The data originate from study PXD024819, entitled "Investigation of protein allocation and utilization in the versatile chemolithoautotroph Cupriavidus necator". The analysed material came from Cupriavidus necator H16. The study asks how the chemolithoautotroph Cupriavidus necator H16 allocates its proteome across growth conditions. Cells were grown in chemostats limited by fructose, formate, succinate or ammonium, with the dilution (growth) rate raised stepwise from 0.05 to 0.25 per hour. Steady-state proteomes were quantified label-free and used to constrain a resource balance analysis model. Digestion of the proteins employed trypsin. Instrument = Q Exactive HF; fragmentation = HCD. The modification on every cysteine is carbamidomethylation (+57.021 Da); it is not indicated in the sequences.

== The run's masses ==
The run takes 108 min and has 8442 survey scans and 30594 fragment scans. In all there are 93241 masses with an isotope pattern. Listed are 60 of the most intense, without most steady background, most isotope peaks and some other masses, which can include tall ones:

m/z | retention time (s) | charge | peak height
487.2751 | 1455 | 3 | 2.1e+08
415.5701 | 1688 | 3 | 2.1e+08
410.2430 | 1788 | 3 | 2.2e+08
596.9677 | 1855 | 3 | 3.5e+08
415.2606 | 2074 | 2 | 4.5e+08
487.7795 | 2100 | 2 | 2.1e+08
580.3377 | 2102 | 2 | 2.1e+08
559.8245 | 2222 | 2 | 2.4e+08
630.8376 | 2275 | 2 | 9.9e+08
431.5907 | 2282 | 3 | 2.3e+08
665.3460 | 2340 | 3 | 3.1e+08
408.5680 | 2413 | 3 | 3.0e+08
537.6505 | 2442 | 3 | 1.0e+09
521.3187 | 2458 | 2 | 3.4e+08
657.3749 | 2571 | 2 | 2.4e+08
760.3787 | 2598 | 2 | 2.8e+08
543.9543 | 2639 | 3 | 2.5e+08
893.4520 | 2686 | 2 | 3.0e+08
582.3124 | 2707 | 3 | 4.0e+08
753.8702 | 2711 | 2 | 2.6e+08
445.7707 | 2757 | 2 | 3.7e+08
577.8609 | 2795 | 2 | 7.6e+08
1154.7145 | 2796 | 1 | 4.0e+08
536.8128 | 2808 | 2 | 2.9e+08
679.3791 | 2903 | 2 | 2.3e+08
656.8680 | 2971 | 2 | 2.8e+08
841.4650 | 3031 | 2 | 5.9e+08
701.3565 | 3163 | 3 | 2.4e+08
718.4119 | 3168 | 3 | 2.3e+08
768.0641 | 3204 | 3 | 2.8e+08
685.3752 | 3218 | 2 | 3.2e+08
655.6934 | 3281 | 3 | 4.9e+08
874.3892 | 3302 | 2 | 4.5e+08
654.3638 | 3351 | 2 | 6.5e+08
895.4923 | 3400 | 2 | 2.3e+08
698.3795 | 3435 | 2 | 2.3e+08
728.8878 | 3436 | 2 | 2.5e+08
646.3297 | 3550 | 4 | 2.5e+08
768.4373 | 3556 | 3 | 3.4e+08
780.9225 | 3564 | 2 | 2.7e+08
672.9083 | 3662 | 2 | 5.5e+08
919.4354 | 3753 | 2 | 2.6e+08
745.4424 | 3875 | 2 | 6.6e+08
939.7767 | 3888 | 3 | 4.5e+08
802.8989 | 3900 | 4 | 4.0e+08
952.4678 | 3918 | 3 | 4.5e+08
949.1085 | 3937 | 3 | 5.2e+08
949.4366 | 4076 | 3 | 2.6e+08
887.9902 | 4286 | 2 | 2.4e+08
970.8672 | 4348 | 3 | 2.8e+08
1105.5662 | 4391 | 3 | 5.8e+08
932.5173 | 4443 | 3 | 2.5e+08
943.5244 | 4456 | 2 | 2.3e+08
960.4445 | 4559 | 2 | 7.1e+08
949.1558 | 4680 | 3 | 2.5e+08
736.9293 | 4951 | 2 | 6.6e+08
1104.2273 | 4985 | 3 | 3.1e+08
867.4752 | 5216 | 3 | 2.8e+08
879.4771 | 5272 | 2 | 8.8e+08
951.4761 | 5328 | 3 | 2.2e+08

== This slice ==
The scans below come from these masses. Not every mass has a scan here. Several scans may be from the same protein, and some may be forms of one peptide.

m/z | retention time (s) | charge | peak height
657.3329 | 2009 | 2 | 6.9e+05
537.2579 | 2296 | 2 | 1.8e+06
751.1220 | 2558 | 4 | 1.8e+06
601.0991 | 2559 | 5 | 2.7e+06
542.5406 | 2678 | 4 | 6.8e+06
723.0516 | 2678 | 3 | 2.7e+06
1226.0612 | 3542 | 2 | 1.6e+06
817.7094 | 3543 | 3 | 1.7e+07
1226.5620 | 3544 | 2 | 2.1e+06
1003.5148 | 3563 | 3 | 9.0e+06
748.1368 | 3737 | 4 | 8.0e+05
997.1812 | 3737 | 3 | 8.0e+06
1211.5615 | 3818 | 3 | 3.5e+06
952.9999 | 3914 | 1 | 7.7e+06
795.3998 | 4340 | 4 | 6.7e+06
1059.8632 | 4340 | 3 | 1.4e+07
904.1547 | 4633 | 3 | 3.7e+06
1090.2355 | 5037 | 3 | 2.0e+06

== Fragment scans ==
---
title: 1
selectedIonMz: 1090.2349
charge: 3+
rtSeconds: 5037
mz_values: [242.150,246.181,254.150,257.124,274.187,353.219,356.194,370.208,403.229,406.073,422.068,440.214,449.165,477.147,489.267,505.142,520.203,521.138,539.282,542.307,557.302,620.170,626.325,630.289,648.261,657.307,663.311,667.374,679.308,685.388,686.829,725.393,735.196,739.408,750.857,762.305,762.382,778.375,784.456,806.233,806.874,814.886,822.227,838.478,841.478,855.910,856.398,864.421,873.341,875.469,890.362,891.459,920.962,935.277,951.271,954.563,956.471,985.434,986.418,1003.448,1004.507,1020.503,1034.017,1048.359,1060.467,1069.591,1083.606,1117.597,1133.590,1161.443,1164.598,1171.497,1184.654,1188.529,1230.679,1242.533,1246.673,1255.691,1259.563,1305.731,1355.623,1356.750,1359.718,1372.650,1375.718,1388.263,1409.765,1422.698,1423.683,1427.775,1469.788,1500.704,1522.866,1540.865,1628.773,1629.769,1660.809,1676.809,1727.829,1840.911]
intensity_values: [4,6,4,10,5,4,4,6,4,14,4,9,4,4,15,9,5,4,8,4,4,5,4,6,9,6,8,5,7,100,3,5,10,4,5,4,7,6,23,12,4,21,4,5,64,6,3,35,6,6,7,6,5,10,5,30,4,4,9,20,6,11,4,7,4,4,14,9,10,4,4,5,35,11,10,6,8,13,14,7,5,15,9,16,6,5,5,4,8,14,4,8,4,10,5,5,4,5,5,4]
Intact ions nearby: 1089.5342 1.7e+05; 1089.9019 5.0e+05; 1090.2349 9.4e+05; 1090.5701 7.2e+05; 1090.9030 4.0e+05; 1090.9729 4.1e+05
Peptide candidates:
- FGDEAQNQLGQALQQVLATATELGVPVGGEVK picked at isotope +1 [secure]
From: DUF2813 domain-containing protein (PHG151, Q7WXI3)
Labelled peaks: QL internal at 242.150, y2 at 246.181, GVP internal at 254.150, QQ internal at 257.124, GVPV internal at 353.219, NQL internal at 356.194, LQQ internal at 370.208, PVGGE internal at 440.214, b4 at 449.165, y5 at 489.267, b5 at 520.203, PVGGEV internal at 539.282, y11^2 at 542.307, b6 at 648.261, y7-H2O at 667.374, y7 at 685.388, b7 at 762.305, y8 at 784.456, y9 at 841.478, b8-NH3 at 873.341, b8 at 890.362, y10 at 954.563, b9-H2O at 985.434, b9-NH3 at 986.418, b9 at 1003.448, b10 at 1060.467, y11 at 1083.606, b11-NH3 at 1171.497, y12 at 1184.654, b11 at 1188.529, b12-NH3 at 1242.533, y13 at 1255.691, b12 at 1259.563, b13-NH3 at 1355.623, y14 at 1356.750, b13 at 1372.650, y15-H2O at 1409.765, y15 at 1427.775, b14 at 1500.704, y16 at 1540.865, b15 at 1628.773, b15+i at 1629.769, b16 at 1727.829, b17 at 1840.911

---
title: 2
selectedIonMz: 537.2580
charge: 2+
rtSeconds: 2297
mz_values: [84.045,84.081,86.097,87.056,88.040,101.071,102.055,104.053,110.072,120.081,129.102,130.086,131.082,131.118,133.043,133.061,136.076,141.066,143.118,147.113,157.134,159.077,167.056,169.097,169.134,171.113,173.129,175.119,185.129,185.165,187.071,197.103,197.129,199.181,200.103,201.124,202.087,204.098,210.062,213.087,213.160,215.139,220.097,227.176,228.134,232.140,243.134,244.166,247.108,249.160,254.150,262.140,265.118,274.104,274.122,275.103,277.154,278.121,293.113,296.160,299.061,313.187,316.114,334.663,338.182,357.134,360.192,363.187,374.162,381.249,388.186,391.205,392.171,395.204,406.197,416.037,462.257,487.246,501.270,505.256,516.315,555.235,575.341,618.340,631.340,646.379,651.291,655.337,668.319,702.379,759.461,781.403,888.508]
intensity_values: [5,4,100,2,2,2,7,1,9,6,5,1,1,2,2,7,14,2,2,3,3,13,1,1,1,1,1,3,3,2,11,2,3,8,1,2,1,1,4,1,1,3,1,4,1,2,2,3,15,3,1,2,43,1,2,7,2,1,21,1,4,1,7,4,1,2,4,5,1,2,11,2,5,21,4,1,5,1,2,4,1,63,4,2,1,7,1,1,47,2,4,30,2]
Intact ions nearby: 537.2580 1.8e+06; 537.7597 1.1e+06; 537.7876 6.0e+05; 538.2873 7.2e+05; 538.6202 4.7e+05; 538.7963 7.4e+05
Peptide candidates:
- EYLLCGRY [secure]
From: Ornithine carbamoyltransferase (argF, Q0K783)
Labelled peaks: E-H2O immonium at 84.045, L/I immonium at 86.097, a1 at 102.055, C(cam) immonium at 133.043, Y immonium at 136.076, LL-CO internal at 199.181, LL internal at 227.176, YL-CO internal at 249.160, a2 at 265.118, LC internal at 274.122, b2-H2O at 275.103, YL internal at 277.154, y4^2 at 278.121, b2 at 293.113, y5^2 at 334.663, y2 at 338.182, CGR internal at 374.162, b3-H2O at 388.186, y6^2 at 391.205, y3 at 395.204, b3 at 406.197, LCGR internal at 487.246, b4-H2O at 501.270, y4 at 555.235, y5-NH3 at 651.291, y5 at 668.319, y6 at 781.403

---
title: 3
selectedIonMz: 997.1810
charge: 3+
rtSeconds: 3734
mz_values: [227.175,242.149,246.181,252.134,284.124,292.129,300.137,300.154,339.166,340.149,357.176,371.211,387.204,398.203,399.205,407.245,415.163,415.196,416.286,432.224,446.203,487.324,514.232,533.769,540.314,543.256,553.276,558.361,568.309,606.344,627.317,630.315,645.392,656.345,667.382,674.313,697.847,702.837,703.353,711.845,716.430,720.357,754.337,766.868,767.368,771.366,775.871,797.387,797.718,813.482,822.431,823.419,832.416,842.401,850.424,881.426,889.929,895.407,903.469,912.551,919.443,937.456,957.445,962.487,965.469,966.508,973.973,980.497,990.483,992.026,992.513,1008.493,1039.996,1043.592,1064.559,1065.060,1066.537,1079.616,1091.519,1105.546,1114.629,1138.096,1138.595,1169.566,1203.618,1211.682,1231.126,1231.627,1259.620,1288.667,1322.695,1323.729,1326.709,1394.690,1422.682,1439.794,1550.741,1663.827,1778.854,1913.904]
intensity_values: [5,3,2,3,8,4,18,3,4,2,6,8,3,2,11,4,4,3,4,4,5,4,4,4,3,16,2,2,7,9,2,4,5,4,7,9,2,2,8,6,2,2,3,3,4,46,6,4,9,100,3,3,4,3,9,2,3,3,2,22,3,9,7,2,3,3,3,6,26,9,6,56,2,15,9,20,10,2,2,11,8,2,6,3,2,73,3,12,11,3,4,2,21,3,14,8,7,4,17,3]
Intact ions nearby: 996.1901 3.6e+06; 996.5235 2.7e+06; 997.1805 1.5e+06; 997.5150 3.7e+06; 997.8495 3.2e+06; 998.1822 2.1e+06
Peptide candidates:
- LGFTFHFSAPPGYQLDPAMVPASAAGLVK [secure]
From: Ornithine carbamoyltransferase (argF, Q0K783)
Labelled peaks: QL internal at 242.149, y2 at 246.181, PPG internal at 252.134, DPA internal at 284.124, YQ internal at 292.129, PAM internal at 300.137, QLD internal at 357.176, PASAA internal at 398.203, PAMV internal at 399.205, y9^2 at 407.245, DPAM internal at 415.163, PPGY internal at 415.196, y4 at 416.286, PGYQ internal at 446.203, y5 at 487.324, PPGYQ internal at 543.256, b10^2 at 553.276, y6 at 558.361, y13^2 at 606.344, b12^2 at 630.315, y7 at 645.392, PPGYQL internal at 656.345, PGYQLD internal at 674.313, b13-H2O^2 at 702.837, b6 at 703.353, b13^2 at 711.845, y8 at 716.430, b14-H2O^2 at 766.868, b14-NH3^2 at 767.368, b14^2 at 775.871, y9 at 813.482, a7 at 822.431, b15^2 at 832.416, b7 at 850.424, b16^2 at 889.929, y10 at 912.551, b8-H2O at 919.443, b8 at 937.456, b18-NH3^2 at 965.469, b18^2 at 973.973, a9 at 980.497, b9-H2O at 990.483, b9 at 1008.493, y11 at 1043.592, b10 at 1105.546, y12 at 1114.629, y24-H2O^2 at 1203.618, y13 at 1211.682, a12 at 1231.627, b12 at 1259.620, y14 at 1326.709, a13 at 1394.690, b13 at 1422.682, y15 at 1439.794, b14 at 1550.741, b15 at 1663.827, b16 at 1778.854

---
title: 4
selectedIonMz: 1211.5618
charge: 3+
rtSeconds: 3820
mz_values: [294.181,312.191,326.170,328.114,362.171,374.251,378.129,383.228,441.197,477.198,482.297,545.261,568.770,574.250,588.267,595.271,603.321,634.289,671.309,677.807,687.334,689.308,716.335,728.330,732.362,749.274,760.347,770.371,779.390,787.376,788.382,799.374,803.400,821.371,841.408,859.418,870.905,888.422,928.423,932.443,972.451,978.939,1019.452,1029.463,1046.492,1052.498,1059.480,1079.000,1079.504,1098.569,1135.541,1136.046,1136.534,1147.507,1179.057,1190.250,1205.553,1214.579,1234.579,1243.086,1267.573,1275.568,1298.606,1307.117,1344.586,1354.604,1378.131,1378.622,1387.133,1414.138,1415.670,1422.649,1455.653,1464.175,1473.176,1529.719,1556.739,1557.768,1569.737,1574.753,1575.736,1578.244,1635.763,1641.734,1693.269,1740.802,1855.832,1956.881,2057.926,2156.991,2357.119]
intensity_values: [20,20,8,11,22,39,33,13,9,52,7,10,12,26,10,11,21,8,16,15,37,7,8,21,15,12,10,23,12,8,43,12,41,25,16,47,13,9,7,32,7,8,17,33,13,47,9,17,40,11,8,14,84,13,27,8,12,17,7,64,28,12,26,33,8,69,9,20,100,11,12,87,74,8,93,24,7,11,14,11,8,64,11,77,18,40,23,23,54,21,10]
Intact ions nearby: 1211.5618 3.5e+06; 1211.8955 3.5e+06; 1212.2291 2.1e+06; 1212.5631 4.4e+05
Peptide candidates:
- VFDDPLTACQGASLVTTDVWTSMGFEAENDARK picked at isotope +1 [secure]
From: Ornithine carbamoyltransferase (argF, Q0K783)
Labelled peaks: PLT-H2O internal at 294.181, PLT internal at 312.191, DPL internal at 326.170, DDP internal at 328.114, b3 at 362.171, y3 at 374.251, FDD internal at 378.129, PLTA internal at 383.228, DDPL internal at 441.197, b4 at 477.198, y10^2 at 568.770, b5 at 574.250, y5 at 603.321, y11^2 at 634.289, y12^2 at 677.807, b6 at 687.334, y13^2 at 728.330, y6 at 732.362, b7-H2O at 770.371, b7 at 788.382, y7 at 803.400, y14^2 at 821.371, b8-H2O at 841.408, b8 at 859.418, y15^2 at 870.905, y16^2 at 928.423, y8 at 932.443, y17^2 at 978.939, b9 at 1019.452, y18^2 at 1029.463, y19^2 at 1079.000, y9 at 1079.504, y20^2 at 1135.541, y20^2+i at 1136.046, y10 at 1136.534, b10 at 1147.507, y21^2 at 1179.057, parent-NH3^3 at 1205.553, y22^2 at 1214.579, y23-NH3^2 at 1234.579, y23^2 at 1243.086, y11 at 1267.573, b12 at 1275.568, y24-NH3^2 at 1298.606, y24^2 at 1307.117, b13-H2O at 1344.586, y12 at 1354.604, y25-H2O^2 at 1378.131, y25-NH3^2 at 1378.622, y25^2 at 1387.133, y26-NH3^2 at 1414.138, y26^2 at 1422.649, y13 at 1455.653, y27-H2O^2 at 1464.175, y27^2 at 1473.176, y28^2 at 1529.719, b15-H2O at 1556.739, y29-NH3^2 at 1569.737, b15 at 1574.753, y29^2 at 1578.244, y30^2 at 1635.763, y14 at 1641.734, y31^2 at 1693.269, y15 at 1740.802, y16 at 1855.832, y17 at 1956.881, y18 at 2057.926, y19 at 2156.991, y21 at 2357.119

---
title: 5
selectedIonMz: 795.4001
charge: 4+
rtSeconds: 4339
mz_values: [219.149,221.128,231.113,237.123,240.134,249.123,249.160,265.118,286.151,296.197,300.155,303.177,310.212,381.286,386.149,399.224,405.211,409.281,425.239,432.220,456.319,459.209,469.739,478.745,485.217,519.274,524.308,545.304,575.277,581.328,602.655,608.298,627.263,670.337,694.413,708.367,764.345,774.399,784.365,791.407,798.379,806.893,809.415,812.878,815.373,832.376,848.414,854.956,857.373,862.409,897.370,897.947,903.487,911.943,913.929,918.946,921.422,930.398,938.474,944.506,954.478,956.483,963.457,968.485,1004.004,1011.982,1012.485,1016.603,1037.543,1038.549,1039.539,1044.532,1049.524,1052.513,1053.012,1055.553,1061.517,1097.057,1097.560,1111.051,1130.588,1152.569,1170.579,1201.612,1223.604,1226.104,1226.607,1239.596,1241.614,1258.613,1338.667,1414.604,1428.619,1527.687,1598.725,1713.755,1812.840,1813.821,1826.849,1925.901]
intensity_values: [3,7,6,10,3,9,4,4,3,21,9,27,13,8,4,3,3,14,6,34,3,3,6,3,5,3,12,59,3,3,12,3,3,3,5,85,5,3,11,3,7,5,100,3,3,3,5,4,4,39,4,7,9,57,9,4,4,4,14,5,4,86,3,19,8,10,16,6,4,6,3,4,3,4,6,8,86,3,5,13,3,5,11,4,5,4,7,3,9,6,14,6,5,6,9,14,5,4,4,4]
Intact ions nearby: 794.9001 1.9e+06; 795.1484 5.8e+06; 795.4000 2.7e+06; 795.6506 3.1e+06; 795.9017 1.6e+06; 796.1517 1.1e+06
Peptide candidates:
- VPVIN[+0.9840]GLTNEYHPCQVLADVFTYIEQR picked at isotope +2 [probable]
From: Ornithine carbamoyltransferase (argF, Q0K783)
Labelled peaks: FT-CO internal at 221.128, FT-H2O internal at 231.113, TY-CO internal at 237.123, FT internal at 249.123, TY internal at 265.118, y2-NH3 at 286.151, b3 at 296.197, LAD internal at 300.155, y2 at 303.177, PVI internal at 310.212, a4 at 381.286, PCQ internal at 386.149, IN[+0.9840]GL internal at 399.224, y6^2 at 405.211, b4 at 409.281, PVIN[+0.9840] internal at 425.239, y3 at 432.220, y7-H2O^2 at 469.739, y7^2 at 478.745, PCQV internal at 485.217, y8-H2O^2 at 519.274, b5 at 524.308, y4 at 545.304, b6 at 581.328, b7 at 694.413, y5 at 708.367, b14^2 at 798.379, y6 at 809.415, b15^2 at 862.409, b16^2 at 911.943, y7-H2O at 938.474, y7 at 956.483, b17^2 at 968.485, b18^2 at 1004.004, y8-H2O at 1037.543, b10 at 1038.549, b19-H2O^2 at 1052.513, b19-NH3^2 at 1053.012, y8 at 1055.553, b19^2 at 1061.517, b20^2 at 1111.051, y9-H2O at 1152.569, y9 at 1170.579, b11 at 1201.612, y10-H2O at 1223.604, b22-H2O^2 at 1226.104, b22-NH3^2 at 1226.607, y10 at 1241.614, b12 at 1338.667

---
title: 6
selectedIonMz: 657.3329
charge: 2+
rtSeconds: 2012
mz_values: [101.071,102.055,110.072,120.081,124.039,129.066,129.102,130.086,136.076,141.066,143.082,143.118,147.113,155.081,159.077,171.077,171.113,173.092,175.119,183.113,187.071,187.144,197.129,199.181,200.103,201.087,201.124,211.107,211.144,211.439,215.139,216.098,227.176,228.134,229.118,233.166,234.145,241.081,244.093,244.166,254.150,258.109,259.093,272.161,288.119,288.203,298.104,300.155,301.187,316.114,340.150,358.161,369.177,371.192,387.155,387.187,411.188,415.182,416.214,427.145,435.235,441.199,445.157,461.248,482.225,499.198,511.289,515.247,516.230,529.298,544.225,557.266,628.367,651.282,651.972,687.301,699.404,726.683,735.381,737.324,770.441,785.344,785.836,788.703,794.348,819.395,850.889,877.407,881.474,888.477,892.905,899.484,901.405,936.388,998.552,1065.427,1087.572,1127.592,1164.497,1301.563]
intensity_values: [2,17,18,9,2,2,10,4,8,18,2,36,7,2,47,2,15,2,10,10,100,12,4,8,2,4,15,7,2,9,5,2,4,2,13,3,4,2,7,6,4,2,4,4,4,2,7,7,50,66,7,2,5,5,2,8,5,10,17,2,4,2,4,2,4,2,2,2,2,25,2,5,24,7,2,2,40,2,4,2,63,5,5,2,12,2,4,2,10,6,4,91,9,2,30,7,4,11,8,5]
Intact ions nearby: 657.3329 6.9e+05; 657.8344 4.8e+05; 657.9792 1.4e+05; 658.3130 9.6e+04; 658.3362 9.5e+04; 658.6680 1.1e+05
Peptide candidates:
- GEEVEAAVIDGPK [secure]
From: Ornithine carbamoyltransferase (argF, Q0K783)
Labelled peaks: E immonium at 102.055, y1-H2O at 129.102, y1-NH3 at 130.086, AA internal at 143.082, AV-CO internal at 143.118, y1 at 147.113, GP internal at 155.081, a2 at 159.077, AV internal at 171.113, EA-CO internal at 173.092, b2 at 187.071, EA internal at 201.087, EV-CO internal at 201.124, EV-H2O internal at 211.107, EV internal at 229.118, EE-H2O internal at 241.081, y2 at 244.166, EE internal at 259.093, a3 at 288.119, b3-H2O at 298.104, VEA internal at 300.155, y3 at 301.187, b3 at 316.114, EEV-H2O internal at 340.150, EEV internal at 358.161, VEAA internal at 371.192, a4 at 387.187, b4 at 415.182, y4 at 416.214, y5-H2O at 511.289, a5 at 516.230, y5 at 529.298, b5 at 544.225, y6 at 628.367, y7 at 699.404, y8 at 770.441, y9-H2O at 881.474, y9 at 899.484, y10 at 998.552, y11 at 1127.592

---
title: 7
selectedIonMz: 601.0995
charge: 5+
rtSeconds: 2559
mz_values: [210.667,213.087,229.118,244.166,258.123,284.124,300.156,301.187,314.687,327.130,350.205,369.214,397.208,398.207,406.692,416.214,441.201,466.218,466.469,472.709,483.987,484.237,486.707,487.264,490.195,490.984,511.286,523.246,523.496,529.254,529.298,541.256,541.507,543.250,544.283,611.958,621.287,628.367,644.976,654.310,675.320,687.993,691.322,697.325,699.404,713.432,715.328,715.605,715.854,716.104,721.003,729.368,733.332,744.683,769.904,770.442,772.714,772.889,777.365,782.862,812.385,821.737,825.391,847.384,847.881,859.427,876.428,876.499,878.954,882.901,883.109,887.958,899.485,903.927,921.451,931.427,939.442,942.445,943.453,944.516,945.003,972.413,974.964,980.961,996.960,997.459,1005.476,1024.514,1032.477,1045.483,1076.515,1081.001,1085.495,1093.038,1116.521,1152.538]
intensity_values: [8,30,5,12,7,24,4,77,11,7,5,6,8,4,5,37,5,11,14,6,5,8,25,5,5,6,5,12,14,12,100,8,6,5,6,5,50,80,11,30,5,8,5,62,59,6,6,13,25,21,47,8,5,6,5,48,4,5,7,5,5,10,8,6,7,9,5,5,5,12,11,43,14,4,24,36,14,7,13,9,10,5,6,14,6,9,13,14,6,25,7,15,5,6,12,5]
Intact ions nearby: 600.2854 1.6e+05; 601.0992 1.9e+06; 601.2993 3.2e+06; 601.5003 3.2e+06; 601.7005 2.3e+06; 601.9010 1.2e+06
Relative to scan 6, this peptide measures about 1687.81 Da heavier. Shared peaks include scan 6's y2, y3, y4, y5, y6, y7, y8 and y9.
Peptide candidates:
- AAPDALFMHCLPAHRGEEVEAAVIDGPK [secure]
From: Ornithine carbamoyltransferase (argF, Q0K783)
Labelled peaks: PD internal at 213.087, EV internal at 229.118, y2 at 244.166, APD internal at 284.124, DAL internal at 300.156, y3 at 301.187, y6^2 at 314.687, y7^2 at 350.205, PDAL internal at 397.208, y4-H2O at 398.207, y4 at 416.214, y5-H2O at 511.286, y5 at 529.298, y6 at 628.367, PDALFM internal at 675.320, y7 at 699.404, b20^3 at 744.683, y8 at 770.442, y21^3 at 772.714, y22^3 at 821.737, y23^3 at 859.427, y17-H2O^2 at 878.954, y24^3 at 883.109, y17^2 at 887.958, y9 at 899.485, y25^3 at 921.451, y19^2 at 1024.514, y20^2 at 1093.038, b20^2 at 1116.521

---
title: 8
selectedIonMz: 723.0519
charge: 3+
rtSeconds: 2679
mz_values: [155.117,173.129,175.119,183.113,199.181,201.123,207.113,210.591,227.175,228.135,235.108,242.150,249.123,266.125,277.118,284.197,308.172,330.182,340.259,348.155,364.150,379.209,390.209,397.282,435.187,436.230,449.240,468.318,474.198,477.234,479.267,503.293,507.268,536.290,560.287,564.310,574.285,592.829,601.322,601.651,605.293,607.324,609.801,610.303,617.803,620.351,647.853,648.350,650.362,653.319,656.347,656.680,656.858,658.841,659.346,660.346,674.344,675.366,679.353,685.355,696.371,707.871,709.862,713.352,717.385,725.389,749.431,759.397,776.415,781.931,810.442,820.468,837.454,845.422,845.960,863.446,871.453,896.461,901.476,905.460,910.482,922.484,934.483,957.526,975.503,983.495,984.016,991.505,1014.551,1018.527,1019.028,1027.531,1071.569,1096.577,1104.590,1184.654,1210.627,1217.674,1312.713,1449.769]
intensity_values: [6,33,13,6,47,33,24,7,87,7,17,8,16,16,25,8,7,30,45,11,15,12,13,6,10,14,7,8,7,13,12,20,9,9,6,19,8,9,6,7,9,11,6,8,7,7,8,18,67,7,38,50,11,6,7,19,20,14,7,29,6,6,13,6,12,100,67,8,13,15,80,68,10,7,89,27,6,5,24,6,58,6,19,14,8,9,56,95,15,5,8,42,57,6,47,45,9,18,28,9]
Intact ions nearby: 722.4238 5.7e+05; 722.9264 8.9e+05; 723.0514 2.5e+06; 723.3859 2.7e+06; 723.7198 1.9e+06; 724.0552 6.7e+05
Peptide candidates:
- LSFEAGIHQLGGHAVFLNTR [secure]
From: Ornithine carbamoyltransferase (argF, Q0K783)
Labelled peaks: a2 at 173.129, y1 at 175.119, b2-H2O at 183.113, b2 at 201.123, SF-CO internal at 207.113, LN internal at 228.135, SF internal at 235.108, QL internal at 242.150, FE-CO internal at 249.123, HQ internal at 266.125, FE internal at 277.118, GIH internal at 308.172, b3-H2O at 330.182, FEA internal at 348.155, SFE internal at 364.150, IHQ internal at 379.209, y3 at 390.209, SFEA internal at 435.187, GIHQ internal at 436.230, a4 at 449.240, b4 at 477.234, y8^2 at 479.267, y4 at 503.293, y10^2 at 536.290, y11^2 at 592.829, b6 at 605.293, y17^3 at 607.324, y12-H2O^2 at 647.853, y12-NH3^2 at 648.350, y5 at 650.362, y18^3 at 656.347, y18^3+i at 656.680, y12^2 at 656.858, b13^2 at 674.344, y19^3 at 685.355, b14^2 at 709.862, y13^2 at 725.389, y6 at 749.431, b15^2 at 759.397, y14^2 at 781.931, y15^2 at 810.442, y7 at 820.468, y16-NH3^2 at 837.454, y16^2 at 845.960, y17-H2O^2 at 901.476, y17^2 at 910.482, y8 at 957.526, y18-NH3^2 at 975.503, b9 at 983.495, y18^2 at 984.016, y9 at 1014.551, y19-H2O^2 at 1018.527, y19-NH3^2 at 1019.028, y19^2 at 1027.531, y10 at 1071.569, b10 at 1096.577, y11 at 1184.654, b12 at 1210.627, y12 at 1312.713, y13 at 1449.769

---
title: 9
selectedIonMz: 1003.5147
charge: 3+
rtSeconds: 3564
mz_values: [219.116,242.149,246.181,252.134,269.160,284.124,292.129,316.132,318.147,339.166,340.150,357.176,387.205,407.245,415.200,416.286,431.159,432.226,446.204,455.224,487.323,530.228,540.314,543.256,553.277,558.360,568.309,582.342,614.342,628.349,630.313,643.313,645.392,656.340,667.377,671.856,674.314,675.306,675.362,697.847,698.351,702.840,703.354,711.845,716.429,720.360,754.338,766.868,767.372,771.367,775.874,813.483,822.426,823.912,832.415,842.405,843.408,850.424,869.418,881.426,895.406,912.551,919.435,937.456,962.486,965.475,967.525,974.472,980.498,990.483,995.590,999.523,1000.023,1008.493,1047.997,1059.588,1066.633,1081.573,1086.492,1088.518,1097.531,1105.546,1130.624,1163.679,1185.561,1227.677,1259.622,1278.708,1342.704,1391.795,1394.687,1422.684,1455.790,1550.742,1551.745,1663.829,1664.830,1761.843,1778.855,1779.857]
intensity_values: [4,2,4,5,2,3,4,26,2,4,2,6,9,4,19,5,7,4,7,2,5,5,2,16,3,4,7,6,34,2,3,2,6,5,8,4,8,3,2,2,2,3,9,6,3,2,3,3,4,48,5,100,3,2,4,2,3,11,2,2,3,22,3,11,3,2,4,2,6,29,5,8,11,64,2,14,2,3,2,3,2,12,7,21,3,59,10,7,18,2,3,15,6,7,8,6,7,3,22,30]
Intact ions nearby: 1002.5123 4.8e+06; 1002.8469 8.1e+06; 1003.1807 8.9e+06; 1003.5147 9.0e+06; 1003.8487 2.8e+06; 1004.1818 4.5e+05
Peptide candidates:
- LGFTFHFSAPPGYQLDPAM[+15.9949]VPASAAGLVK picked at isotope +3 [secure]
From: Ornithine carbamoyltransferase (argF, Q0K783)
Labelled peaks: QL internal at 242.149, y2 at 246.181, PPG internal at 252.134, DPA internal at 284.124, YQ internal at 292.129, PAM[+15.9949] internal at 316.132, PGY internal at 318.147, QLD internal at 357.176, y9^2 at 407.245, PPGY internal at 415.200, y4 at 416.286, DPAM[+15.9949] internal at 431.159, PGYQ internal at 446.204, PASAAG internal at 455.224, y5 at 487.323, PPGYQ internal at 543.256, b10^2 at 553.277, y6 at 558.360, y13-CH4SO^2 at 582.342, y13^2 at 614.342, b12^2 at 630.313, y7 at 645.392, PPGYQL internal at 656.340, y14^2 at 671.856, PGYQLD internal at 674.314, a6 at 675.362, b13-H2O^2 at 702.840, b6 at 703.354, b13^2 at 711.845, y8 at 716.429, b14-H2O^2 at 766.868, b14-H2O^2+i at 767.372, b14^2 at 775.874, y9 at 813.483, a7 at 822.426, b15^2 at 832.415, b7 at 850.424, y10 at 912.551, b8 at 937.456, y20-CH4SO^2 at 967.525, a9 at 980.498, b9-H2O at 990.483, y11-CH4SO at 995.590, y20^2 at 999.523, y20^2+i at 1000.023, b9 at 1008.493, y11 at 1059.588, b20-NH3^2 at 1088.518, b10 at 1105.546, y12 at 1130.624, y13-CH4SO at 1163.679, y13 at 1227.677, b12 at 1259.622, y14-CH4SO at 1278.708, y14 at 1342.704, y15-CH4SO at 1391.795, a13 at 1394.687, b13 at 1422.684, y15 at 1455.790, b14 at 1550.742, b14+i at 1551.745, b15 at 1663.829, b15+i at 1664.830, b16 at 1778.855, b16+i at 1779.857

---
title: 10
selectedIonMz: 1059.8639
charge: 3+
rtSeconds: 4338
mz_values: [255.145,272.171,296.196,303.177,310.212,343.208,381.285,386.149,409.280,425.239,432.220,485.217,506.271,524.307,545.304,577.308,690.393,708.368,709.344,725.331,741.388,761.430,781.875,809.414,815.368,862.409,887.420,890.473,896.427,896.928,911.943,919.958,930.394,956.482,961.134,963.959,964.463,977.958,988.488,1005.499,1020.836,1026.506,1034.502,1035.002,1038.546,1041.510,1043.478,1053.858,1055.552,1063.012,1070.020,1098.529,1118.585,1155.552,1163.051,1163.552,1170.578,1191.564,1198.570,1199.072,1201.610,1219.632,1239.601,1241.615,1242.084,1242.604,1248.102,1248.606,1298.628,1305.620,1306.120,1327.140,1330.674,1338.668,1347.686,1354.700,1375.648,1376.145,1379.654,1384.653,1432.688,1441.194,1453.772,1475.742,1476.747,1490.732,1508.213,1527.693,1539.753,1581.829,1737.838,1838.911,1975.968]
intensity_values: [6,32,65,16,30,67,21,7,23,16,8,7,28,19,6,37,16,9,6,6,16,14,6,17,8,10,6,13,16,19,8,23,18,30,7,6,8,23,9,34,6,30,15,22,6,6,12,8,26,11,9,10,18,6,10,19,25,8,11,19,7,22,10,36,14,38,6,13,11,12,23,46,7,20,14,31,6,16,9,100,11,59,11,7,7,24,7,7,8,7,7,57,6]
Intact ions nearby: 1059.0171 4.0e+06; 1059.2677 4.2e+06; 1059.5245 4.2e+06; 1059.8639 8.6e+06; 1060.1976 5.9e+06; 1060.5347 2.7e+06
Peptide candidates:
- VPVIN[+0.9840]GLTNEYHPCQVLADVFTYIEQR picked at isotope +1 [probable]
From: Ornithine carbamoyltransferase (argF, Q0K783)
Labelled peaks: b3 at 296.196, y2 at 303.177, PVI internal at 310.212, a4 at 381.285, PCQ internal at 386.149, b4 at 409.280, PVIN[+0.9840] internal at 425.239, y3 at 432.220, PCQV internal at 485.217, b5 at 524.307, y4 at 545.304, y5 at 708.368, y6 at 809.414, b15^2 at 862.409, b16^2 at 911.943, y15^2 at 919.958, y7 at 956.482, y24^3 at 961.134, y16^2 at 988.488, y26^3 at 1026.506, b10 at 1038.546, parent-NH3^3 at 1053.858, y8 at 1055.552, y17^2 at 1070.020, y9 at 1170.578, y19^2 at 1191.564, b11 at 1201.610, y10 at 1241.615, y20^2 at 1242.084, y21^2 at 1298.628, y22^2 at 1327.140, b12 at 1338.668, y11 at 1354.700, y23-H2O^2 at 1375.648, y23-NH3^2 at 1376.145, y23^2 at 1384.653, y24-NH3^2 at 1432.688, y24^2 at 1441.194, y12 at 1453.772, y25^2 at 1490.732, y13 at 1581.829, y15 at 1838.911, y16 at 1975.968

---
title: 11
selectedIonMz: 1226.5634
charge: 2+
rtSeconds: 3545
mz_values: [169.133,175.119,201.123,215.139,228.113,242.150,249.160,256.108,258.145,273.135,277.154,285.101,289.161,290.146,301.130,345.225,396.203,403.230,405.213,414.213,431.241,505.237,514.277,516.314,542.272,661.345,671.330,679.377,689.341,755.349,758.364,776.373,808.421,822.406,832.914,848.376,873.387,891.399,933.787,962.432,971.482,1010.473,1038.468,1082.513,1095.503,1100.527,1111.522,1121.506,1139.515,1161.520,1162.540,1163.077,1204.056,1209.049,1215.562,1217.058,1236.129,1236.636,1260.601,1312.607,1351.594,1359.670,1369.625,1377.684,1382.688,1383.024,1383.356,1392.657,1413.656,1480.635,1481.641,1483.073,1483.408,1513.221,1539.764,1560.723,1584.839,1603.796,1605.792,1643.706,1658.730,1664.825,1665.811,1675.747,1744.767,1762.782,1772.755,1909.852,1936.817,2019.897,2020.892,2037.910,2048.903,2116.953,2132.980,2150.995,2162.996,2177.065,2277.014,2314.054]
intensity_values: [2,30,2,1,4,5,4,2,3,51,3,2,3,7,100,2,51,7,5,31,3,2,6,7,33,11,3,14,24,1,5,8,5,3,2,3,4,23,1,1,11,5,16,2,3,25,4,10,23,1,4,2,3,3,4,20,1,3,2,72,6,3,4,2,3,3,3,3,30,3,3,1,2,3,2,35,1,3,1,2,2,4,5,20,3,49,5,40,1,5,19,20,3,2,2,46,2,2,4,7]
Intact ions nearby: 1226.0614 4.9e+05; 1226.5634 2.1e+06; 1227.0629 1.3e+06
Peptide candidates:
- HYLQFSDFTPDEYEYLLDR picked at isotope +1 [secure]
From: Ornithine carbamoyltransferase (argF, Q0K783)
Labelled peaks: y1 at 175.119, LQ internal at 242.150, YL-CO internal at 249.160, a2 at 273.135, YL internal at 277.154, y2 at 290.146, b2 at 301.130, b3-H2O at 396.203, y3 at 403.230, YLQ internal at 405.213, b3 at 414.213, a4 at 514.277, y4 at 516.314, b4 at 542.272, a5 at 661.345, b5-H2O at 671.330, y5 at 679.377, b5 at 689.341, b6-H2O at 758.364, b6 at 776.373, y6 at 808.421, b7-H2O at 873.387, b7 at 891.399, y7 at 971.482, a8 at 1010.473, b8 at 1038.468, y8-H2O at 1082.513, y8 at 1100.527, a9 at 1111.522, b9-H2O at 1121.506, b9 at 1139.515, y9 at 1215.562, parent-H2O^2 at 1217.058, y10 at 1312.607, b11 at 1351.594, y11 at 1413.656, b12 at 1480.635, b12+i at 1481.641, y12 at 1560.723, b13 at 1643.706, y13-NH3 at 1658.730, y13 at 1675.747, y14-H2O at 1744.767, y14 at 1762.782, b14 at 1772.755, y15 at 1909.852, y16-H2O at 2019.897, y16-NH3 at 2020.892, y16 at 2037.910, b16 at 2048.903, y17-H2O at 2132.980, y17 at 2150.995, b18 at 2277.014, y18 at 2314.054

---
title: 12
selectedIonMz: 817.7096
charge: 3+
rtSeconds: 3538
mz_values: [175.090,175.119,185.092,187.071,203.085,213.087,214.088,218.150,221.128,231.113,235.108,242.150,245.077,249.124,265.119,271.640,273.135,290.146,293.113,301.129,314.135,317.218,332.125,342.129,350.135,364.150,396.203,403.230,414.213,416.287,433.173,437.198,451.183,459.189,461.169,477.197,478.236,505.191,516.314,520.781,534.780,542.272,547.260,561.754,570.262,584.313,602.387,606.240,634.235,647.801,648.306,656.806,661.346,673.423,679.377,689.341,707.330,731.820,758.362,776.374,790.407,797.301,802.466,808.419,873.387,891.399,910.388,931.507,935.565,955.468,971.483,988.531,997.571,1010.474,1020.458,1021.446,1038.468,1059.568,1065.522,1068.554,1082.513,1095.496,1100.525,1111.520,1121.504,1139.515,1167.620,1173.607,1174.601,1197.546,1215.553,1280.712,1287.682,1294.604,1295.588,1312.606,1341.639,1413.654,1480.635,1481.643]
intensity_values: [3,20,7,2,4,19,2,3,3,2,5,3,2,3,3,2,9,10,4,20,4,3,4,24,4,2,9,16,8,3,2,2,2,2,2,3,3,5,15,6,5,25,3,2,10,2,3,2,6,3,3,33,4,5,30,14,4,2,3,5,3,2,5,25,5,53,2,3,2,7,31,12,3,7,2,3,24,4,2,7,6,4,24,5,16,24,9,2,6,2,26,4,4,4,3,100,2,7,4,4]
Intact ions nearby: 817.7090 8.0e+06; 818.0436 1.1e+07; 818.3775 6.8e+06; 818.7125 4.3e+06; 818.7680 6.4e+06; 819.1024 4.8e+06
Peptide candidates:
- HYLQFSDFTPDEYEYLLDR [secure]
From: Ornithine carbamoyltransferase (argF, Q0K783)
Labelled peaks: y1 at 175.119, PD-CO internal at 185.092, PD internal at 213.087, PD internal+i at 214.088, FT-CO internal at 221.128, FT-H2O internal at 231.113, FS internal at 235.108, LQ internal at 242.150, DE internal at 245.077, FT internal at 249.124, EY-CO internal at 265.119, b4^2 at 271.640, a2 at 273.135, y2 at 290.146, EY internal at 293.113, b2 at 301.129, TPD internal at 314.135, FSD-H2O internal at 332.125, PDE internal at 342.129, FSD internal at 350.135, DFT internal at 364.150, b3-H2O at 396.203, y3 at 403.230, b3 at 414.213, b7-H2O^2 at 437.198, SDFT internal at 451.183, PDEY internal at 505.191, y4 at 516.314, b4 at 542.272, b9^2 at 570.262, PDEYE internal at 634.235, y10-H2O^2 at 647.801, y10-H2O^2+i at 648.306, y10^2 at 656.806, a5 at 661.346, y5 at 679.377, b5 at 689.341, y11^2 at 707.330, b12-H2O^2 at 731.820, b6-H2O at 758.362, b6 at 776.374, y6-H2O at 790.407, PDEYEY internal at 797.301, y6 at 808.419, b7-H2O at 873.387, b7 at 891.399, y7 at 971.483, a8 at 1010.474, b8-H2O at 1020.458, b8-NH3 at 1021.446, b8 at 1038.468, y8-H2O at 1082.513, y8 at 1100.525, a9 at 1111.520, b9-H2O at 1121.504, b9 at 1139.515, y9-H2O at 1197.546, y9 at 1215.553, y10-H2O at 1294.604, y10-NH3 at 1295.588, y10 at 1312.606, y11 at 1413.654, b12 at 1480.635, b12+i at 1481.643

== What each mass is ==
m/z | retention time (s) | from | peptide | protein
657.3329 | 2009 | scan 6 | GEEVEAAVIDGPK | argF
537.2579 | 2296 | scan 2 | EYLLCGRY | argF
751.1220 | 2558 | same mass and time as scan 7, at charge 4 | AAPDALFMHCLPAHRGEEVEAAVIDGPK | argF
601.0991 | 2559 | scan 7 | AAPDALFMHCLPAHRGEEVEAAVIDGPK | argF
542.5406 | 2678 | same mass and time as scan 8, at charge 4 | LSFEAGIHQLGGHAVFLNTR | argF
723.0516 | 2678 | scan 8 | LSFEAGIHQLGGHAVFLNTR | argF
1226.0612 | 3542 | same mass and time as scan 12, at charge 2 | HYLQFSDFTPDEYEYLLDR | argF
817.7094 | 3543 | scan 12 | HYLQFSDFTPDEYEYLLDR | argF
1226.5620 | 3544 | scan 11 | HYLQFSDFTPDEYEYLLDR picked at isotope +1 | argF
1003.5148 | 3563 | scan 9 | LGFTFHFSAPPGYQLDPAM[+15.9949]VPASAAGLVK picked at isotope +3 | argF
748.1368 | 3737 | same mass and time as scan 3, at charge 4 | LGFTFHFSAPPGYQLDPAMVPASAAGLVK | argF
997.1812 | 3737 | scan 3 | LGFTFHFSAPPGYQLDPAMVPASAAGLVK | argF
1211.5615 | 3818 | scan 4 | VFDDPLTACQGASLVTTDVWTSMGFEAENDARK picked at isotope +1 | argF
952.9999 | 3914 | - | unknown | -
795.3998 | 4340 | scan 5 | VPVIN[+0.9840]GLTNEYHPCQVLADVFTYIEQR picked at isotope +2 | argF
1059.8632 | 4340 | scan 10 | VPVIN[+0.9840]GLTNEYHPCQVLADVFTYIEQR picked at isotope +1 | argF
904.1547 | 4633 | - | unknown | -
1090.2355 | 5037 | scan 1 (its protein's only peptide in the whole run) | FGDEAQNQLGQALQQVLATATELGVPVGGEVK picked at isotope +1 | PHG151 (rests on one peptide)

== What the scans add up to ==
- Scans 2, 3, 4, 5, 6, 7, 8, 9, 10, 11 and 12: 8 peptides of Ornithine carbamoyltransferase (argF, Q0K783). These scans cover residues 8-26, 61-80, 123-149, 177-238, 254-281 and 300-307 of its 307 residues.